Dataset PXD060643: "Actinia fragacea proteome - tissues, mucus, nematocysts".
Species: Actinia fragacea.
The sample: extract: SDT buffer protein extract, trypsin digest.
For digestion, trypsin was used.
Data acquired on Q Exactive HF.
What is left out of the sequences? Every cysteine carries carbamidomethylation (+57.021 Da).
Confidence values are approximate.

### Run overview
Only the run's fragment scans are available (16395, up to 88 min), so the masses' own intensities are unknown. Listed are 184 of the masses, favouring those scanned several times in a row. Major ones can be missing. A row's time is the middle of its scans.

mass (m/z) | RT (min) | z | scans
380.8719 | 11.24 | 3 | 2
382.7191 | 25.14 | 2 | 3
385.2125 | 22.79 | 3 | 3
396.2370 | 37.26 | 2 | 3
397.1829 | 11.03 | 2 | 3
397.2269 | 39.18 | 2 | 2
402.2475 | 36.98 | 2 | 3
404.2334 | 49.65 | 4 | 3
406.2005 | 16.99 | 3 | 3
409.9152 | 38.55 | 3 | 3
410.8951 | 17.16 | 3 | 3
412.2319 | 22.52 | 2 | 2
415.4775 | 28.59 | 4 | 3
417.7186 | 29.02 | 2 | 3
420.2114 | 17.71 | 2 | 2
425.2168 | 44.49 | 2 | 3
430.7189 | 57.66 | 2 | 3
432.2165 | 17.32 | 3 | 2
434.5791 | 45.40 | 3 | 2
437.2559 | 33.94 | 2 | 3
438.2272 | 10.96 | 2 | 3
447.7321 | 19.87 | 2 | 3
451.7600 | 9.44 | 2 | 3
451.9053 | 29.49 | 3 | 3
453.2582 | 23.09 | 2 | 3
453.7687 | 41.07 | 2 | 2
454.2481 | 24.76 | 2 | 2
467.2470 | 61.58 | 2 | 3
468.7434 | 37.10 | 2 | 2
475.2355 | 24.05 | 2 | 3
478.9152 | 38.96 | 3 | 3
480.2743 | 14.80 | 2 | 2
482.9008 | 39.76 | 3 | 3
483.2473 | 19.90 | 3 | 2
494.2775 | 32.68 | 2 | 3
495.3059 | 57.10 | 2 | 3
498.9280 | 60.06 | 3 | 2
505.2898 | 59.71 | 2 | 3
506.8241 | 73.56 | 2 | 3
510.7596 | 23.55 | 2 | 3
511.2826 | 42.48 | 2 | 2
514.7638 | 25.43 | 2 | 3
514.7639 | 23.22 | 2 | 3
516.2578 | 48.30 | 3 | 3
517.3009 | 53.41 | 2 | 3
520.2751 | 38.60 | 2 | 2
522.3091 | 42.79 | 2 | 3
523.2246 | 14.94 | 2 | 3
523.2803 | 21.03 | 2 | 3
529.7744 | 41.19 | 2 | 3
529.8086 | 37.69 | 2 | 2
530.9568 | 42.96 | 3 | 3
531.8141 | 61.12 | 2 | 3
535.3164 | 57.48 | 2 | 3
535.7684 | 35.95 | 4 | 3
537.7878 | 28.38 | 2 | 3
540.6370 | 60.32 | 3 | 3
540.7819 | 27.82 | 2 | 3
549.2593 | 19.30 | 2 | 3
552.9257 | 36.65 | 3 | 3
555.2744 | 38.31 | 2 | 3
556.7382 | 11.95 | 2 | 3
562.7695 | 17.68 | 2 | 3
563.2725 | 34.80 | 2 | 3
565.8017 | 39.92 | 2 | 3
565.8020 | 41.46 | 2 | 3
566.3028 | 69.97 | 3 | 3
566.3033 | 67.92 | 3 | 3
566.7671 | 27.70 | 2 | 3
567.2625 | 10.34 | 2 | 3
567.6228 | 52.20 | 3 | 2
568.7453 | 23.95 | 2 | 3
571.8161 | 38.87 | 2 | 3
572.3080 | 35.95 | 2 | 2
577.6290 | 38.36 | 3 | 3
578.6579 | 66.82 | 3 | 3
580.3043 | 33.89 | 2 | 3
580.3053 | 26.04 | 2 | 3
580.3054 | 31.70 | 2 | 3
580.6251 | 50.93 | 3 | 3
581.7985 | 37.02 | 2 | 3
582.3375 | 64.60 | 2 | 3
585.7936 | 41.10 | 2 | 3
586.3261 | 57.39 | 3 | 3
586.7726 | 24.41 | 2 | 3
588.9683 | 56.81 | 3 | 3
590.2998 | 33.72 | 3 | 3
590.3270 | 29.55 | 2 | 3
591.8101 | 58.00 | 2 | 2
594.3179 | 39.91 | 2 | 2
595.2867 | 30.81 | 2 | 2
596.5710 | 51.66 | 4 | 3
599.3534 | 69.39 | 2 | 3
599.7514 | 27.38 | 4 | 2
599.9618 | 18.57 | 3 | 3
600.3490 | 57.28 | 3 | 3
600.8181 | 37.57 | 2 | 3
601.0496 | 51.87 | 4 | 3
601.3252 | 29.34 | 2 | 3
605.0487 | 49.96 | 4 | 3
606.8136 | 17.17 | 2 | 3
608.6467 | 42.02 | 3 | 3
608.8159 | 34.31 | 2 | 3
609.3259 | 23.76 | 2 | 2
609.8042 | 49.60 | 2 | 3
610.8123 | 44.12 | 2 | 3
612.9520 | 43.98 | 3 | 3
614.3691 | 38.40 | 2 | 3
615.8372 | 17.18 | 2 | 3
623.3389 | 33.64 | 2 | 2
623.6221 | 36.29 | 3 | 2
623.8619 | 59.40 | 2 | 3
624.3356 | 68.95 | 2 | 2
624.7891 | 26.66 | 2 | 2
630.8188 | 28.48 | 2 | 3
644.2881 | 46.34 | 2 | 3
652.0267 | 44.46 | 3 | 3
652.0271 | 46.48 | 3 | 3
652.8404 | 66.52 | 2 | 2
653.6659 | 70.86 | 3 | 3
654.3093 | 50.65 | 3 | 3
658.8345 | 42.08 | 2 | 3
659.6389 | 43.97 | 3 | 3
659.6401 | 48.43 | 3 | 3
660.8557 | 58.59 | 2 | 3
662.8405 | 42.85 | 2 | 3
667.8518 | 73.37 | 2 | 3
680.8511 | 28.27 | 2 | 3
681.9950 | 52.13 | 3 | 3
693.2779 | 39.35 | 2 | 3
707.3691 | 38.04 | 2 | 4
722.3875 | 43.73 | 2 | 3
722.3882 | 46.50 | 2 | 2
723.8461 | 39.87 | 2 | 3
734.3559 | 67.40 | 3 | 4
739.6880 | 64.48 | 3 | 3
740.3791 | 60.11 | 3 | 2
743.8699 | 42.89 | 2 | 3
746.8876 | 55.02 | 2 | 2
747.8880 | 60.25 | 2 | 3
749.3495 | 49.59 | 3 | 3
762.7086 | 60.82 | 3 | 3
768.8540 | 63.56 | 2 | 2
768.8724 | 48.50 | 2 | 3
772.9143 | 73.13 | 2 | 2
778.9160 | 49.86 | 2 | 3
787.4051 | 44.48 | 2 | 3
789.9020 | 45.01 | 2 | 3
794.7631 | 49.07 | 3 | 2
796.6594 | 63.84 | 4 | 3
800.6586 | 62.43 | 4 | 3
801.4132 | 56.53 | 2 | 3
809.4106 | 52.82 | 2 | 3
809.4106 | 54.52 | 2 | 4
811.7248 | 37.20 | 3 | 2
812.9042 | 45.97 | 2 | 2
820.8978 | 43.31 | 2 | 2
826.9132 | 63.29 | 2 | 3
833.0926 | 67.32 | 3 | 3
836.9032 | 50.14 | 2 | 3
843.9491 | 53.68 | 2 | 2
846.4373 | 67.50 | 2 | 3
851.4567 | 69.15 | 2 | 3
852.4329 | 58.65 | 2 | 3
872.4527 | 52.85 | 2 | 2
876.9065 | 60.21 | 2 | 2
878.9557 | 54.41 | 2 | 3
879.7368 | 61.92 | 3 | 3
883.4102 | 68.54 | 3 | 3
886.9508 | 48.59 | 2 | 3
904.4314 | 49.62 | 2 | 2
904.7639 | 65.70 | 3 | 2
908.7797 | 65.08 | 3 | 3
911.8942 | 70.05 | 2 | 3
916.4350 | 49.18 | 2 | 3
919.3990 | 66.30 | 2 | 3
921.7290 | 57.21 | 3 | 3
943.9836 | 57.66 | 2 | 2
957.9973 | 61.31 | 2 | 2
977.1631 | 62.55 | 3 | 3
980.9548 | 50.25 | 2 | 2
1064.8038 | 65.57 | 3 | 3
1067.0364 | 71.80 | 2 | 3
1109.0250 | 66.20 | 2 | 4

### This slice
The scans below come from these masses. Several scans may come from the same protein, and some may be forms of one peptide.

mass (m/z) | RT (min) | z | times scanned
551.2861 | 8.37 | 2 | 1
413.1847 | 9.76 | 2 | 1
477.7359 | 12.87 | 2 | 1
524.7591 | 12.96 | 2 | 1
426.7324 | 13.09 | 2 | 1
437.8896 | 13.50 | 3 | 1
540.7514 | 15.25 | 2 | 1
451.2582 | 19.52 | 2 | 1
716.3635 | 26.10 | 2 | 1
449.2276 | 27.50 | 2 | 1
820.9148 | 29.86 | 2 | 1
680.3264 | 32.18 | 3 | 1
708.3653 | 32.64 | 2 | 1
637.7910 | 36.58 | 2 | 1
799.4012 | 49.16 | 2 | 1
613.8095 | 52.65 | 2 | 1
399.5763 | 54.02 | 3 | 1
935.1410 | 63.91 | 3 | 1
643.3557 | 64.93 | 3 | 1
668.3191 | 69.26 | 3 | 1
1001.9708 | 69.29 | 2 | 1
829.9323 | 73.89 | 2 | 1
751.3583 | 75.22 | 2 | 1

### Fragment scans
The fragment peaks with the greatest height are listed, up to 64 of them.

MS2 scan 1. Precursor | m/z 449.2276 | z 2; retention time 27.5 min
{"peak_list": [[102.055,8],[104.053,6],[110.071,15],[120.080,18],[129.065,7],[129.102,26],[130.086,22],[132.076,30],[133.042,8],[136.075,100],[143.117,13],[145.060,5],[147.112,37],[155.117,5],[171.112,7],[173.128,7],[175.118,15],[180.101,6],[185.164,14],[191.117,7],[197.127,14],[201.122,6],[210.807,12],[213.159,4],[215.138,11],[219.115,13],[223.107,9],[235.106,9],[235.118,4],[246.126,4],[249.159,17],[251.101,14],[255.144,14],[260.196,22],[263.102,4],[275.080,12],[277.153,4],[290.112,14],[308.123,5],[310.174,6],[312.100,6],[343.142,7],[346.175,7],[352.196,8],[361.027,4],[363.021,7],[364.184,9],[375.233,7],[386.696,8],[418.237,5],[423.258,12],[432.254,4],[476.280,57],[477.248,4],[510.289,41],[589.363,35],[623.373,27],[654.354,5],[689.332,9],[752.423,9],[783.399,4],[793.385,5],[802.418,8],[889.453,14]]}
Matched peaks:
y1: 147.112
y2: 260.196
y3: 423.258
y4: 510.289
y5: 623.373
y6: 783.399
b2: 275.080
y1-H2O: 129.102
y1-NH3: 130.086
int(LSY-H2O): 346.175
int(LSY): 364.184
imm C(cam): 133.042
imm Y: 136.075
Top hit: NCLSYLK (99%)

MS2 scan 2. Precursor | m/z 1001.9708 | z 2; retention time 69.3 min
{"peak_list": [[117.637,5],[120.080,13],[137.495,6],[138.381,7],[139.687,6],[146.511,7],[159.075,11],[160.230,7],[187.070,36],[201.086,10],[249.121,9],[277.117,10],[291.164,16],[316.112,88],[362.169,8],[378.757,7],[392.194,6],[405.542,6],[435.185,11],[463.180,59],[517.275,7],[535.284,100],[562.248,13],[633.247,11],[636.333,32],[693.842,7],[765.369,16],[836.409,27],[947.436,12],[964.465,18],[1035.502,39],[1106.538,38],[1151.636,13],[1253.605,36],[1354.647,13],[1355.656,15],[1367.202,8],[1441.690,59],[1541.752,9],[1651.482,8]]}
Matched peaks:
y3: 291.164
y5: 535.284
y6: 636.333
y7: 765.369
y8: 836.409
y9: 964.465
y10: 1035.502
y11: 1106.538
y12: 1253.605
y13: 1354.647
y14: 1441.690
b2: 187.070
b3: 316.112
b4: 463.180
b5: 562.248
y5-H2O: 517.275
y9-NH3: 947.436
a2: 159.075
a4: 435.185
int(AE): 201.086
int(TF): 249.121
int(EF): 277.117
imm F: 120.080
y13 iso1: 1355.656
Top hit: DAEFVSTFAAQAETPFGSK (99%)

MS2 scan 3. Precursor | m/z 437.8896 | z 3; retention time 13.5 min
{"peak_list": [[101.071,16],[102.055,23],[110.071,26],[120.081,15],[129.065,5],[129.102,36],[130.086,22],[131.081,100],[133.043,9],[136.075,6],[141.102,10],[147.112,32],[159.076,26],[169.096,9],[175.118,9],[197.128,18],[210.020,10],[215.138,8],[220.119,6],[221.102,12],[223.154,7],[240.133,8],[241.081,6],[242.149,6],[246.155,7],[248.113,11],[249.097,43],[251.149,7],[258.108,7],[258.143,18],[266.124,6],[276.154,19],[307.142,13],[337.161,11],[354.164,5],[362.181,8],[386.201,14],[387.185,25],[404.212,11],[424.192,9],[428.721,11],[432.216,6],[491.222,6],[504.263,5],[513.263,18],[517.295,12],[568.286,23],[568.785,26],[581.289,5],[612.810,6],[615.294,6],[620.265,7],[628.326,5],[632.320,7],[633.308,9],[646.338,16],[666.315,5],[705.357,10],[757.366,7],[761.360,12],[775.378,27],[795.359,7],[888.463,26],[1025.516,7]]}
Matched peaks:
y1: 147.112
y2: 276.154
y3: 404.212
y4: 517.295
y5: 646.338
y6: 775.378
y7: 888.463
y8: 1025.516
y8(2+): 513.263
y10(2+): 612.810
b2: 159.076
b4: 424.192
b6: 666.315
b7: 795.359
y1-H2O: 129.102
y1-NH3: 130.086
y2-H2O: 258.143
y3-H2O: 386.201
y3-NH3: 387.185
y5-H2O: 628.326
y6-H2O: 757.366
y8-H2O(2+): 504.263
y9-H2O(2+): 568.286
y9-NH3(2+): 568.785
a2: 131.081
parent-NH3(3+): 432.216
int(HI-CO): 223.154
int(IQ): 242.149
int(HI): 251.149
int(QE): 258.108
int(QH): 266.124
int(AQH): 337.161
imm Q: 101.071
imm E: 102.055
imm H: 110.071
Top hit: SAQHIEEIQEK (99%)

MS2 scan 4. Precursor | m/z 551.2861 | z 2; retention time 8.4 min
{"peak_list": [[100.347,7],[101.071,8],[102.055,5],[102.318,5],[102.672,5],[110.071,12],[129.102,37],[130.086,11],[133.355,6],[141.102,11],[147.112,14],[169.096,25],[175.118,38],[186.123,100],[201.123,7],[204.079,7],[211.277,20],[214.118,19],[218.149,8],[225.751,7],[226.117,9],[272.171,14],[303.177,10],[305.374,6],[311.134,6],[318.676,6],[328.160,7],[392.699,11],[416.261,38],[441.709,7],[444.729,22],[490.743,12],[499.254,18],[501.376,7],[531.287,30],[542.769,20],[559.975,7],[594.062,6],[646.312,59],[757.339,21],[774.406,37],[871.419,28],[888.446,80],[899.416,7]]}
Matched peaks:
y1: 175.118
y2: 303.177
y3: 416.261
y4: 531.287
y5: 646.312
y6: 774.406
y7: 888.446
y7(2+): 444.729
b2: 214.118
b3: 328.160
y7-NH3: 871.419
b3-NH3: 311.134
a2: 186.123
parent-NH3(2+): 542.769
imm Q: 101.071
Top hit: NVNKDDIQR (99%)

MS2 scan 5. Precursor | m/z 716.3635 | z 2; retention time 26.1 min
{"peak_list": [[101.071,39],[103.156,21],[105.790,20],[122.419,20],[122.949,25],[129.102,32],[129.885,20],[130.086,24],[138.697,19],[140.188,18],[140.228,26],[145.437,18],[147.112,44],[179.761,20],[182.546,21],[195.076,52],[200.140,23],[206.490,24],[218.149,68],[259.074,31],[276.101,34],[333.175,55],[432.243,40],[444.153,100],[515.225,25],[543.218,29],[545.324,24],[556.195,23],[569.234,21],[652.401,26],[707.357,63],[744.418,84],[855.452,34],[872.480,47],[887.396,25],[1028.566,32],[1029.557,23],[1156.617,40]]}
Matched peaks:
y1: 147.112
y2: 218.149
y3: 333.175
y4: 432.243
y5: 545.324
y7: 744.418
y8: 872.480
y10: 1028.566
y11: 1156.617
b2: 276.101
b8: 887.396
y1-H2O: 129.102
y1-NH3: 130.086
y2-H2O: 200.140
y8-NH3: 855.452
b2-NH3: 259.074
b4-NH3: 444.153
b5-NH3: 543.218
a1: 101.071
parent-H2O(2+): 707.357
Top hit: QM[Oxidation]QGVQAQLVDAK (99%)

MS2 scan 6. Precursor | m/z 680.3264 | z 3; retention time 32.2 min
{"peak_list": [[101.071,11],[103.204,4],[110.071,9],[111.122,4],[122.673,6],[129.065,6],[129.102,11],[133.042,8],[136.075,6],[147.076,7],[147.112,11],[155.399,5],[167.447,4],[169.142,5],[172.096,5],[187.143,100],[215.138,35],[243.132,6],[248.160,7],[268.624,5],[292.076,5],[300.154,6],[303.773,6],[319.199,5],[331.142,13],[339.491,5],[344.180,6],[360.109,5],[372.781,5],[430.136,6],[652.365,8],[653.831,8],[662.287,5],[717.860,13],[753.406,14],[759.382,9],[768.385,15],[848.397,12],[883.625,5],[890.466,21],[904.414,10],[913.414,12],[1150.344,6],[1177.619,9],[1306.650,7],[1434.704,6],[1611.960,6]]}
Matched peaks:
y1: 147.112
y2: 248.160
y3: 319.199
y6: 652.365
y7: 753.406
y8: 890.466
y11: 1177.619
y12: 1306.650
y12(2+): 653.831
y14: 1434.704
y14(2+): 717.860
y15(2+): 768.385
y16(2+): 848.397
b2: 215.138
b3: 344.180
b6: 662.287
y1-H2O: 129.102
y15-H2O(2+): 759.382
y17-NH3(2+): 904.414
a2: 187.143
int(GA-CO): 101.071
int(GA): 129.065
int(IE): 243.132
imm H: 110.071
imm C(cam): 133.042
imm Y: 136.075
Top hit: TIECTGAESSIHTGIYATK (90%)

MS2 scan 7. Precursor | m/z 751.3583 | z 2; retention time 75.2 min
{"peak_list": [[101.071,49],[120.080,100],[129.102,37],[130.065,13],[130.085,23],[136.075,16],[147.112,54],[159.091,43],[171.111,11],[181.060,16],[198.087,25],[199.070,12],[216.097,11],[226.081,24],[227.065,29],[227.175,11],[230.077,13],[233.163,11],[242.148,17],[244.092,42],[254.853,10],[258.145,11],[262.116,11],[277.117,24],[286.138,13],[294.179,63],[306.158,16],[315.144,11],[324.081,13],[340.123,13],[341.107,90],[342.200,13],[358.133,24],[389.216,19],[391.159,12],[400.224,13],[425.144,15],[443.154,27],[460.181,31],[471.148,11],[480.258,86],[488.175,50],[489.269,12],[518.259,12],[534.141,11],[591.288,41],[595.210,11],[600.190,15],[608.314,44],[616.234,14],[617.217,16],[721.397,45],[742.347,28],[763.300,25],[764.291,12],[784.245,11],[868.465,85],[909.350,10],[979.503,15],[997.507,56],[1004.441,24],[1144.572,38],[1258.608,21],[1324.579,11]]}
Matched peaks:
y1: 147.112
y2: 294.179
y3: 480.258
y4: 608.314
y5: 721.397
y6: 868.465
y7: 997.507
y8: 1144.572
y9: 1258.608
b2: 244.092
b3: 358.133
y1-H2O: 129.102
y1-NH3: 130.085
y4-NH3: 591.288
y7-H2O: 979.503
b2-H2O: 226.081
b2-NH3: 227.065
b3-H2O: 340.123
b3-NH3: 341.107
b4-NH3: 488.175
b5-H2O: 616.234
b5-NH3: 617.217
b6-H2O: 763.300
b6-NH3: 764.291
b8-H2O: 1004.441
a1: 101.071
a2: 216.097
parent-H2O(2+): 742.347
int(DN): 230.077
int(LQ): 242.148
int(NF): 262.116
int(FE): 277.117
int(QW): 315.144
int(FLQ): 389.216
int(NFE): 391.159
int(EFLQ): 518.259
imm F: 120.080
imm W: 159.091
Top hit: QDNFEFLQWFK (99%)

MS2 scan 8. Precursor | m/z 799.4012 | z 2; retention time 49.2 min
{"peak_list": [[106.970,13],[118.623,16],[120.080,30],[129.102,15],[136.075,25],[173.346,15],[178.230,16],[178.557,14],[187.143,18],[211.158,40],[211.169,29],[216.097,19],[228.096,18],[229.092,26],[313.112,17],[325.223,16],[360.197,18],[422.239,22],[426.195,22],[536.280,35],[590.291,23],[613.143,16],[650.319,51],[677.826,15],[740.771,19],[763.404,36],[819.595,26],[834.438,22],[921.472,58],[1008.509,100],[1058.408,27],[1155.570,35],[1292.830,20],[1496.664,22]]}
Matched peaks:
y3: 422.239
y4: 536.280
y5: 650.319
y6: 763.404
y7: 834.438
y8: 921.472
y9: 1008.509
y10: 1155.570
b5: 590.291
y1-H2O: 129.102
b4-NH3: 426.195
a2: 187.143
int(TN): 216.097
int(NN): 229.092
imm F: 120.080
Top hit: LTNNFSSALNNFQK (99%)

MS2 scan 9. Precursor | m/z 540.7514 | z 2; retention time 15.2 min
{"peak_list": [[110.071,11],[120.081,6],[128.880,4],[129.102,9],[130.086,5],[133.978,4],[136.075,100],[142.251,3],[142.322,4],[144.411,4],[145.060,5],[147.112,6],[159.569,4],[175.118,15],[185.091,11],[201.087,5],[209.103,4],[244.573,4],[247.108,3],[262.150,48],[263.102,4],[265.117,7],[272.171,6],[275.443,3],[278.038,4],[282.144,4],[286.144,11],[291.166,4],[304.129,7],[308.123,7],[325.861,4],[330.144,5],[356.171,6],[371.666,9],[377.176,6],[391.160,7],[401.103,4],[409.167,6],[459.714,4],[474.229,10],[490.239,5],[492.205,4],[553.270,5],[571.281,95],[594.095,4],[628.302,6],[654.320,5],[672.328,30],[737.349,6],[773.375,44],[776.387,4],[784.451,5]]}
Matched peaks:
y1: 175.118
y2: 262.150
y3: 377.176
y4: 474.229
y5: 571.281
y5(2+): 286.144
y6: 672.328
y7: 773.375
b2: 145.060
b3: 308.123
b4: 409.167
y5-H2O: 553.270
y6-H2O: 654.320
y8-H2O(2+): 459.714
b4-H2O: 391.160
b5-H2O: 492.205
int(YT-H2O): 247.108
int(YT): 265.117
imm Y: 136.075
Top hit: SGYTTPPDSR (99%)

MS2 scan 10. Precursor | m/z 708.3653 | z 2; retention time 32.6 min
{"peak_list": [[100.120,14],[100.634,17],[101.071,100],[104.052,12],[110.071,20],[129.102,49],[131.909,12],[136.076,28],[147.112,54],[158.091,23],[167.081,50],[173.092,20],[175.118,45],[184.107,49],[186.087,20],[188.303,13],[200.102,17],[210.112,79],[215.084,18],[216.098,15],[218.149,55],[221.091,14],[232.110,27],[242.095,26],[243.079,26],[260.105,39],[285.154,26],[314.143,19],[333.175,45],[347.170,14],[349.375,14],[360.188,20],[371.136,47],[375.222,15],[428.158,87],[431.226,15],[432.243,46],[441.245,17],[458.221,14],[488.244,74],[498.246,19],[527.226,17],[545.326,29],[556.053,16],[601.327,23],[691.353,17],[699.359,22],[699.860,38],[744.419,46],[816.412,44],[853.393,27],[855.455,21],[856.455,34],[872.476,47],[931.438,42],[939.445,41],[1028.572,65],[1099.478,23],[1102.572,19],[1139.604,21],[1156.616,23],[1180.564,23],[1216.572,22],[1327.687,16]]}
Compared with scan 5, the neutral mass is about 16.00 Da lighter. Shared peaks include that scan's y2, y3, y4, y5, y7, y8, y10 and y11. Moved by the same mass: scan 5's b2 to 260.105.
Matched peaks:
y1: 147.112
y2: 218.149
y3: 333.175
y4: 432.243
y5: 545.326
y7: 744.419
y8: 872.476
y10: 1028.572
y11: 1156.616
b2: 260.105
y1-H2O: 129.102
y8-NH3: 855.455
y11-NH3: 1139.604
b2-H2O: 242.095
b2-NH3: 243.079
b3-NH3: 371.136
b4-NH3: 428.158
b5-NH3: 527.226
b8-H2O: 853.393
b11-H2O: 1180.564
a1: 101.071
a2: 232.110
parent-H2O(2+): 699.359
int(QG-CO): 158.091
int(QG): 186.087
int(QA): 200.102
int(QGV): 285.154
int(QAQL): 441.245
imm M: 104.052
Top hit: QMQGVQAQLVDAK (90%)
Apparently also in the isolation window: AEDGLDSQLPSER, 2+, precursor 708.83. Ions: y1 175.118, y4 488.244, y5 601.327, y7 816.412, y8 931.438, y11 1216.572

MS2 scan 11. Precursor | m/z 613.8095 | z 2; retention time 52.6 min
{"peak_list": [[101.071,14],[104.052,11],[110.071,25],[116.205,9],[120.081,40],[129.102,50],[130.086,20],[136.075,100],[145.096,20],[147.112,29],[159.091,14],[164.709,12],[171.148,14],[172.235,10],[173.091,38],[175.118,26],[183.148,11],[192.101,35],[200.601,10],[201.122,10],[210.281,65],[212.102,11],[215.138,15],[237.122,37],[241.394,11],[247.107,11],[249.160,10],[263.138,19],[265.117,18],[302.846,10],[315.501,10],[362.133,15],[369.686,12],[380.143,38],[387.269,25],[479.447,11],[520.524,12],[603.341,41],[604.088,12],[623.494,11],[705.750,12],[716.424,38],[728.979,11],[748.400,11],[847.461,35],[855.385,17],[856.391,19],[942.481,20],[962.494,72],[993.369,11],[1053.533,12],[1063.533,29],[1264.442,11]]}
Matched peaks:
y1: 175.118
y3: 387.269
y5: 603.341
y6: 716.424
y7: 847.461
y8: 962.494
y9: 1063.533
b2: 265.117
b3: 380.143
b2-H2O: 247.107
b3-H2O: 362.133
a2: 237.122
int(IT): 215.138
imm M: 104.052
imm Y: 136.075
Top hit: YTDMITDIVR (99%)

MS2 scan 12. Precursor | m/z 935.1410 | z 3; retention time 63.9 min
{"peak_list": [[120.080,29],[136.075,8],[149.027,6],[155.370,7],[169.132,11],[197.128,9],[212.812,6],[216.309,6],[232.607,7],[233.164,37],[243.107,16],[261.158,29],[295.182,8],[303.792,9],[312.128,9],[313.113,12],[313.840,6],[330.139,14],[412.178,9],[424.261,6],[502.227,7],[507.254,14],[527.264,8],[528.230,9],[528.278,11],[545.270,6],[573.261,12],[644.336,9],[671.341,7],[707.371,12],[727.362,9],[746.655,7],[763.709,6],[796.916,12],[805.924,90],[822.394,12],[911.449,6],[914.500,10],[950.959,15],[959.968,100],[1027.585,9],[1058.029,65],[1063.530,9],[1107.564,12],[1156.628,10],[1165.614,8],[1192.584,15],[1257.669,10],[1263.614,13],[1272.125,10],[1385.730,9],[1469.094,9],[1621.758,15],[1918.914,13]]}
Matched peaks:
y4: 507.254
y6: 707.371
y7: 822.394
y9: 1063.530
y10: 1192.584
y11: 1263.614
y14: 1621.758
y16(2+): 911.449
y17: 1918.914
y17(2+): 959.968
y19(2+): 1058.029
y20(2+): 1107.564
y24(2+): 1272.125
b2: 261.158
y17-H2O(2+): 950.959
b5-NH3: 502.227
b6-NH3: 573.261
b7-H2O: 671.341
b12-NH3: 1165.614
a2: 233.164
int(VP-CO): 169.132
int(VP): 197.128
int(NGA): 243.107
int(SNGA): 330.139
int(PSIDD): 528.230
imm F: 120.080
Top hit: FLSNGAVPVPSIDDKAELQDSISCLK (90%)
Apparently also in the isolation window: FLPGAGATEIELANQIAR, 2+, precursor 936.00. Ions: y8 914.500, y9 1027.585, y10 1156.628, y11 1257.669, y13 1385.730

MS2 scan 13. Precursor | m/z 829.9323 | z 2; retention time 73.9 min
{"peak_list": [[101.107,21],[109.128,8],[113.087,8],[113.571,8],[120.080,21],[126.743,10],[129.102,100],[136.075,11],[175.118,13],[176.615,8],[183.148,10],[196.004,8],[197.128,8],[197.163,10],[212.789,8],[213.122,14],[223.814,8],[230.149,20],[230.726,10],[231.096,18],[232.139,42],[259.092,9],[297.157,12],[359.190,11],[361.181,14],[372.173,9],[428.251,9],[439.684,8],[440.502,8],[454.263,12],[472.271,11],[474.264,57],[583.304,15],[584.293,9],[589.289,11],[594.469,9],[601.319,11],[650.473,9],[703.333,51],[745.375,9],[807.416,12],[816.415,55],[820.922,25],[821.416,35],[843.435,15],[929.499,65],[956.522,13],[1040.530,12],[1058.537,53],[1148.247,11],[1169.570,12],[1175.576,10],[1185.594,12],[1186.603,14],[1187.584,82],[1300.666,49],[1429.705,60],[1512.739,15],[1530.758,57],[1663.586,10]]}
Matched peaks:
y1: 175.118
y2: 232.139
y3: 361.181
y4: 474.264
y5: 589.289
y6: 703.333
y7: 816.415
y8: 929.499
y9: 1058.537
y10: 1187.584
y11: 1300.666
y12: 1429.705
y13: 1530.758
b2: 230.149
b3: 359.190
b4: 472.271
b5: 601.319
b7: 843.435
b8: 956.522
b10: 1185.594
y9-H2O: 1040.530
y10-H2O: 1169.570
y13-H2O: 1512.739
b2-NH3: 213.122
b4-H2O: 454.263
b5-H2O: 583.304
b5-NH3: 584.293
a1: 101.107
parent-H2O(2+): 820.922
parent-NH3(2+): 821.416
int(TE): 231.096
int(EE): 259.092
int(ELE): 372.173
b10 iso1: 1186.603
Top hit: KTELEELLNDLEGR (99%)

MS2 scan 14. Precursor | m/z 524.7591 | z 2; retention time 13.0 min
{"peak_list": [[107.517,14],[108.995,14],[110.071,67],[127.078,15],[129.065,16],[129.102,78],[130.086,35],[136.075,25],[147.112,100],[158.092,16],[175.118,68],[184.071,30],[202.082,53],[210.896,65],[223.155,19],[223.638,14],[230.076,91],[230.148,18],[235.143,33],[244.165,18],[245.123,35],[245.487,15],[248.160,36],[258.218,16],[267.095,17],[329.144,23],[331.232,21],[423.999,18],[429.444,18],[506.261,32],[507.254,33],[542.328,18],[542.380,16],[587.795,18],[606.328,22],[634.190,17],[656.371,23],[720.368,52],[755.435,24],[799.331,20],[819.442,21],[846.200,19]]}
Matched peaks:
y1: 147.112
y3: 331.232
y4(2+): 230.148
y5: 606.328
y6: 720.368
y7: 819.442
b2: 230.076
b3: 329.144
y1-H2O: 129.102
y1-NH3: 130.086
y5-CH4SO: 542.328
y6-CH4SO: 656.371
y7-CH4SO: 755.435
a2: 202.082
Top hit: NDVNM[Oxidation]QALK (99%)

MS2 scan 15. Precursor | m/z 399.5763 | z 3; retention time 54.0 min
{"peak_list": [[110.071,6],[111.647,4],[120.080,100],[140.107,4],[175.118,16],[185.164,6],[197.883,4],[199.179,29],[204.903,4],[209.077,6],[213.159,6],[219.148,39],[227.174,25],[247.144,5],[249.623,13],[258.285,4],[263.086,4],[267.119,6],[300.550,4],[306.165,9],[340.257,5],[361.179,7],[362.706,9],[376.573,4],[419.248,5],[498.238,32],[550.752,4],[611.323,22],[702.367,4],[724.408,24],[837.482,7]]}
Matched peaks:
y1: 175.118
y3: 361.179
y4: 498.238
y4(2+): 249.623
y5: 611.323
y5(2+): 306.165
y6: 724.408
y6(2+): 362.706
y7: 837.482
y7(2+): 419.248
b2: 247.144
a2: 219.148
int(VL-CO): 185.164
int(LL-CO): 199.179
int(VL): 213.159
int(LL): 227.174
int(LLL): 340.257
imm H: 110.071
imm F: 120.080
Top hit: FVLLLIHADR (99%)

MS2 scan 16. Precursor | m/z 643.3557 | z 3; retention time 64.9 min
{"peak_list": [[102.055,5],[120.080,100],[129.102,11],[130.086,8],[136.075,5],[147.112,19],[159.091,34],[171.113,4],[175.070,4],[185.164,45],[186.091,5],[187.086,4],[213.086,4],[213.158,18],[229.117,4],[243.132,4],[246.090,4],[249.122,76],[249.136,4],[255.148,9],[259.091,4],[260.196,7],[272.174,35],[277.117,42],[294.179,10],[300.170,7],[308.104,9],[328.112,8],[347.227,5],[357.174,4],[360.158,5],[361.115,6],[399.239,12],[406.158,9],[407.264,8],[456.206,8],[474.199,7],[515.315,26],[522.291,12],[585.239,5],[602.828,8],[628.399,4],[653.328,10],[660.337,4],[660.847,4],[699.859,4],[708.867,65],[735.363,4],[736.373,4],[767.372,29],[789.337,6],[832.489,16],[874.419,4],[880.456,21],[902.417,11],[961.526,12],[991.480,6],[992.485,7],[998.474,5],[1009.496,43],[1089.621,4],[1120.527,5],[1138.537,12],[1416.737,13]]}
Matched peaks:
y1: 147.112
y2: 260.196
y3: 347.227
y5: 515.315
y6: 628.399
y8: 832.489
y9: 961.526
y10: 1089.621
y11(2+): 602.828
y12(2+): 660.337
y13: 1416.737
y13(2+): 708.867
b2: 213.158
b3: 399.239
y1-H2O: 129.102
y1-NH3: 130.086
y13-H2O(2+): 699.859
a2: 185.164
int(PD): 213.086
int(WI-CO): 272.174
int(WI): 300.170
int(PDD): 328.112
int(PDDK): 456.206
imm E: 102.055
imm F: 120.080
imm W: 159.091
Top hit: LVWIPDDKEGFLPASIK (99%)
Apparently also in the isolation window: FEELNMDLFK, 2+, precursor 643.31. Ions: b2 277.117, y2 294.179, b3 406.158, y3 407.264, y4 522.291, y5 653.328, y6 767.372, y7 880.456, y8 1009.496, y9 1138.537

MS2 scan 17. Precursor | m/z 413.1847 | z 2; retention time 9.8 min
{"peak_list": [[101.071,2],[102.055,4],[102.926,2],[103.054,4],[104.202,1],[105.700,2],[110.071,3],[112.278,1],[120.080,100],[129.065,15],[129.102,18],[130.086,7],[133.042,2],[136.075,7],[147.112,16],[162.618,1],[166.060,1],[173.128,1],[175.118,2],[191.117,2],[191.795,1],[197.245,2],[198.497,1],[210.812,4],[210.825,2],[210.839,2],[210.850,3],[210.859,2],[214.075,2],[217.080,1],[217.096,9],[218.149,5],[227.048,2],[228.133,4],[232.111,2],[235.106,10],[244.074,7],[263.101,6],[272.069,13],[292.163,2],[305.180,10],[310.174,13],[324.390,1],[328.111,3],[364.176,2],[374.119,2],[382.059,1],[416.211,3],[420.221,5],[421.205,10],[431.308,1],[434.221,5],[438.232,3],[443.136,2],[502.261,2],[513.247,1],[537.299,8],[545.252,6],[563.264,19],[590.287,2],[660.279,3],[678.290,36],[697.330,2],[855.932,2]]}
Matched peaks:
y1: 147.112
y2: 218.149
y3: 305.180
y4: 434.221
y5: 563.264
y6: 678.290
b2: 263.101
y1-H2O: 129.102
y1-NH3: 130.086
y4-H2O: 416.211
y5-H2O: 545.252
y6-H2O: 660.279
a2: 235.106
int(ES): 217.080
int(DEE): 374.119
imm E: 102.055
imm F: 120.080
Top hit: FDEESAK (99%)

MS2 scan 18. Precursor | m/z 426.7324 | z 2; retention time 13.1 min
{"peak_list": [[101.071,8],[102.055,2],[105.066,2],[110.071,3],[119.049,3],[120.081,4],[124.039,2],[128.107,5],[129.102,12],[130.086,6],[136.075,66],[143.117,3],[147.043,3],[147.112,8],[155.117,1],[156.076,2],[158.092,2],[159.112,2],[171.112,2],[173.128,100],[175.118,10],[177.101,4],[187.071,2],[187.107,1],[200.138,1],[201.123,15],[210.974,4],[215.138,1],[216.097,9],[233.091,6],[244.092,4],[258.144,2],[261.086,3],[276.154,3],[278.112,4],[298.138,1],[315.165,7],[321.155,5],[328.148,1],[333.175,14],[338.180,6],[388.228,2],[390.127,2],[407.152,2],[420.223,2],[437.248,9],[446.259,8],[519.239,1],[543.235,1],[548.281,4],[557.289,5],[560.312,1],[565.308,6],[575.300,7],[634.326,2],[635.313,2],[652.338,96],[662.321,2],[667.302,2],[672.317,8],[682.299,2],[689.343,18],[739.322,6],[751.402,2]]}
Matched peaks:
y1: 175.118
y2: 338.180
y3: 437.248
y4: 565.308
y5: 652.338
y6: 751.402
b2: 201.123
y1-NH3: 158.092
y2-NH3: 321.155
y3-NH3: 420.223
y4-NH3: 548.281
y5-H2O: 634.326
y5-NH3: 635.313
a2: 173.128
int(VS-CO): 159.112
int(VS): 187.107
int(SQ): 216.097
int(VSQ): 315.165
imm Q: 101.071
imm Y: 136.075
Top hit: TVSQVYR (99%)

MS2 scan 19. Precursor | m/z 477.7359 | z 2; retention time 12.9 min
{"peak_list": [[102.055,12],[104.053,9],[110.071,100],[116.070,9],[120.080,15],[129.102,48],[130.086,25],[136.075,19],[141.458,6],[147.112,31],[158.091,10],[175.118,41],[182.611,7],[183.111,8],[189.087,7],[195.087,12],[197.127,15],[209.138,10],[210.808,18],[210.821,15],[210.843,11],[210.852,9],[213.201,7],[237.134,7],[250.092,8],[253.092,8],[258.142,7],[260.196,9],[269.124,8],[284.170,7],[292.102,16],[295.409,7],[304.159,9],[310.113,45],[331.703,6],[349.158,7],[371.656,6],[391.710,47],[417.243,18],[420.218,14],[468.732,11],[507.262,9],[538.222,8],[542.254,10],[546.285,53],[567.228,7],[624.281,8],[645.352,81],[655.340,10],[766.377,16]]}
Matched peaks:
y1: 175.118
y2: 304.159
y3: 417.243
y4: 546.285
y5: 645.352
y6(2+): 391.710
y7(2+): 420.218
b3: 310.113
b5: 538.222
y1-NH3: 158.091
b3-H2O: 292.102
parent-H2O(2+): 468.732
int(GH): 195.087
int(HV-CO): 209.138
int(HV): 237.134
imm E: 102.055
imm H: 110.071
Top hit: DGHVELER (99%)

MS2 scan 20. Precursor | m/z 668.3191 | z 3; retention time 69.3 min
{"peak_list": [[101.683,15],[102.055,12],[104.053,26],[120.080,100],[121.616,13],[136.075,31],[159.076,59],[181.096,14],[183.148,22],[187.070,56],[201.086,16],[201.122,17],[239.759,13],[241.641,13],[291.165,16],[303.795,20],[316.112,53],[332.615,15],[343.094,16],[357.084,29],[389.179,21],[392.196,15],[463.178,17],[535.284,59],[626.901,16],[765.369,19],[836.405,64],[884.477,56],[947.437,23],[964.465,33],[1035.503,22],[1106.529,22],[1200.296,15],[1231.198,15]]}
Same neutral mass as scan 2, in a different charge state and at about the same time. Recurring here: scan 2's b4, y3, y5, y7, y8, y9, y10 and y11.
Matched peaks:
y3: 291.165
y5: 535.284
y7: 765.369
y8: 836.405
y9: 964.465
y10: 1035.503
y11: 1106.529
b2: 187.070
b3: 316.112
b4: 463.178
y9-NH3: 947.437
a2: 159.076
int(AE): 201.086
int(PFGS): 389.179
imm E: 102.055
imm F: 120.080
Top hit: DAEFVSTFAAQAETPFGSK (99%)

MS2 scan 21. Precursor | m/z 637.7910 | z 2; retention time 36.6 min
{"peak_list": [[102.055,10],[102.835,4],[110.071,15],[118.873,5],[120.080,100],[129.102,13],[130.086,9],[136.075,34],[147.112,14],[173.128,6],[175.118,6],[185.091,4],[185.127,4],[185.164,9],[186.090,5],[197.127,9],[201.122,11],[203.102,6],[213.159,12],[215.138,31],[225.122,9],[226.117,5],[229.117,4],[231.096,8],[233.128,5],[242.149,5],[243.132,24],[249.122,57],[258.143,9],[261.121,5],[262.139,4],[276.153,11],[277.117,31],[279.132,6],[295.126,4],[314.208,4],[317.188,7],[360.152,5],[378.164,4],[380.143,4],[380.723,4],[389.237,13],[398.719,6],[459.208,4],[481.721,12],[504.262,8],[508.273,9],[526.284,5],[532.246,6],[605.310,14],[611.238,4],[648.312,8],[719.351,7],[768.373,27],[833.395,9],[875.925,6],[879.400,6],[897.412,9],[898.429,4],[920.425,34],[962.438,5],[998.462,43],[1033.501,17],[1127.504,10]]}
Matched peaks:
y1: 147.112
y2: 276.153
y3: 389.237
y4: 504.262
y5: 605.310
y6: 768.373
y7: 897.412
y8: 998.462
y9: 1127.504
b2: 277.117
b3: 378.164
y1-H2O: 129.102
y1-NH3: 130.086
y2-H2O: 258.143
y7-H2O: 879.400
b3-H2O: 360.152
a2: 249.122
int(DL-CO): 201.122
int(ET-CO): 203.102
int(LE-CO): 215.138
int(LE-H2O): 225.122
int(DL): 229.117
int(ET): 231.096
int(LE): 243.132
int(YTD): 380.143
int(TDLE): 459.208
imm E: 102.055
imm F: 120.080
imm Y: 136.075
Top hit: FETEYTDLEK (99%)

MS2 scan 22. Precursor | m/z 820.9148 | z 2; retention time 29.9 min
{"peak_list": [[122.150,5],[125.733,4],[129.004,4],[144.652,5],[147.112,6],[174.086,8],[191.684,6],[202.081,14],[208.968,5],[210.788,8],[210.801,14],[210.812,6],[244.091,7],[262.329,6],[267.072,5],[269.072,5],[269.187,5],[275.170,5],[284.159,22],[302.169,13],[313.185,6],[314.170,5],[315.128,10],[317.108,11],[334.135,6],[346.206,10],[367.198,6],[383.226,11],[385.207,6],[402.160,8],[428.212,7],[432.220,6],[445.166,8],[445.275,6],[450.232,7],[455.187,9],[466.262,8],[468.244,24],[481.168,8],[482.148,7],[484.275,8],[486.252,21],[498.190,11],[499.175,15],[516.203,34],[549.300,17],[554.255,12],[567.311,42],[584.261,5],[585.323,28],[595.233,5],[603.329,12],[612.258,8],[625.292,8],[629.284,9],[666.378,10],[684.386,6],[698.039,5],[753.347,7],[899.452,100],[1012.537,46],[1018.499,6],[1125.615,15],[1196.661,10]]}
Matched peaks:
y1: 147.112
y2: 275.170
y3: 346.206
y4: 445.275
y8: 899.452
y8(2+): 450.232
y9: 1012.537
y10: 1125.615
y11: 1196.661
b2: 202.081
b3: 317.108
b4: 445.166
b5: 516.203
b6: 629.284
b5-H2O: 498.190
b5-NH3: 499.175
b6-NH3: 612.258
a2: 174.086
int(DQ): 244.091
int(QAI): 313.185
int(DQA): 315.128
int(SDQA): 402.160
int(DQAI): 428.212
int(PNNE): 455.187
int(PNNEV): 554.255
int(PNNEVA): 625.292
Top hit: NSDQAILPNNEVAQK (99%)

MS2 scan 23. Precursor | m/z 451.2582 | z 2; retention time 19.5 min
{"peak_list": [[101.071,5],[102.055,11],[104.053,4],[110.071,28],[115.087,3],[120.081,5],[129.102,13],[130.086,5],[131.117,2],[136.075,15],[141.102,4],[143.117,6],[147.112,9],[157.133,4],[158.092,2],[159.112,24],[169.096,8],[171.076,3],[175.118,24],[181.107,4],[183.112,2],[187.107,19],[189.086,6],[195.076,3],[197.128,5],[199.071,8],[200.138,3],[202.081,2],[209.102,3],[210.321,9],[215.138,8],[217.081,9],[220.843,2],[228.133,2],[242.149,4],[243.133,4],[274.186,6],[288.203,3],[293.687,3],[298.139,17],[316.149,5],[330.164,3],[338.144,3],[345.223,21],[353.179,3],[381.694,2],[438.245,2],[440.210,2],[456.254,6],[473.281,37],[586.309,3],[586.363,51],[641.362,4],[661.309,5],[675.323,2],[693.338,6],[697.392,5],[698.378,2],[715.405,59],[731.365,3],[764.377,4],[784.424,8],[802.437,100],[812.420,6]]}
Matched peaks:
y1: 175.118
y2: 274.186
y3: 345.223
y4: 473.281
y5: 586.363
y5(2+): 293.687
y6: 715.405
y7: 802.437
b2: 187.107
b3: 316.149
y1-NH3: 158.092
y4-NH3: 456.254
y6-H2O: 697.392
y6-NH3: 698.378
y7-H2O: 784.424
b2-H2O: 169.096
b3-H2O: 298.139
a2: 159.112
int(SE-CO): 189.086
int(SE-H2O): 199.071
int(EL-CO): 215.138
int(SE): 217.081
int(LQ): 242.149
int(EL): 243.133
int(SEL): 330.164
imm Q: 101.071
imm E: 102.055
Top hit: VSELQAVR (99%)

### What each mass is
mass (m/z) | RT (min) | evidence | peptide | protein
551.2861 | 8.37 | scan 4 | NVNKDDIQR | Myosin-10-like (A0A6P8J216)
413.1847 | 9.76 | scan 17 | FDEESAK | Myosin-10-like (A0A6P8J216)
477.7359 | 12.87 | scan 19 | DGHVELER | Myosin-10-like (A0A6P8J216)
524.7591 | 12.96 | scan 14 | NDVNM[Oxidation]QALK | Myosin-10-like (A0A6P8J216)
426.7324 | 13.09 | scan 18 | TVSQVYR | Myosin-10-like (A0A6P8J216)
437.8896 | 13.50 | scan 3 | SAQHIEEIQEK | Myosin-10-like (A0A6P8J216)
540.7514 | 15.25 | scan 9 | SGYTTPPDSR | Myosin-10-like (A0A6P8J216)
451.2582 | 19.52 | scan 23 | VSELQAVR | Myosin-10-like (A0A6P8J216)
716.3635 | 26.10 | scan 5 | QM[Oxidation]QGVQAQLVDAK | Myosin-10-like (A0A6P8J216)
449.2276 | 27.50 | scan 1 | NCLSYLK | Myosin-10-like (A0A6P8J216)
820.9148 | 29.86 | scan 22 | NSDQAILPNNEVAQK | Myosin-10-like (A0A6P8J216)
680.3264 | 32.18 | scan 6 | TIECTGAESSIHTGIYATK | Sorbitol dehydrogenase (A0A6P8HKA1)
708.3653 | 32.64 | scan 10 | QMQGVQAQLVDAK | Myosin-10-like (A0A6P8J216)
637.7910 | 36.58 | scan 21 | FETEYTDLEK | Myosin-10-like (A0A6P8J216)
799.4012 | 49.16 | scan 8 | LTNNFSSALNNFQK | Syntaxin-7 (A0A6P8HSN2)
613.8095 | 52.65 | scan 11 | YTDMITDIVR | Uncharacterized protein LOC116300439 (A0A6P8I9C4)
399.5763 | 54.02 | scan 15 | FVLLLIHADR | Uncharacterized protein LOC116300439 (A0A6P8I9C4)
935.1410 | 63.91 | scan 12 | FLSNGAVPVPSIDDKAELQDSISCLK | Myosin-10-like (A0A6P8J216)
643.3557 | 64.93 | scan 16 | LVWIPDDKEGFLPASIK | Myosin-10-like (A0A6P8J216)
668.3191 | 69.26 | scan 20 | DAEFVSTFAAQAETPFGSK | Myosin-10-like (A0A6P8J216)
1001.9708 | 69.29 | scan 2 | DAEFVSTFAAQAETPFGSK | Myosin-10-like (A0A6P8J216)
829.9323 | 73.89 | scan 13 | KTELEELLNDLEGR | Myosin-10-like (A0A6P8J216)
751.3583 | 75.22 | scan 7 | QDNFEFLQWFK | Microtubule-associated protein RP/EB family member 1-like (A0A6P8H7L8)

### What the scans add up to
- Scans 1, 2, 3, 4, 5, 9, 10, 12, 13, 14, 16, 17, 18, 19, 20, 21, 22 and 23: 16 peptides of Myosin-10-like (LOC116307794, A0A6P8J216, Actinia tenebrosa). These scans cover residues 29-45, 63-71, 206-213, 306-331, 363-377, 614-632, 640-646, 810-816, 859-868, 905-918, 1087-1093, 1189-1199, 1263-1270, 1353-1365, 1553-1561 and 1929-1938 of its 1961 residues.
- Scans 11 and 15: 2 peptides of Uncharacterized protein LOC116300439 (LOC116300439, A0A6P8I9C4, Actinia tenebrosa). These scans cover residues 32-41 and 127-136 of its 201 residues.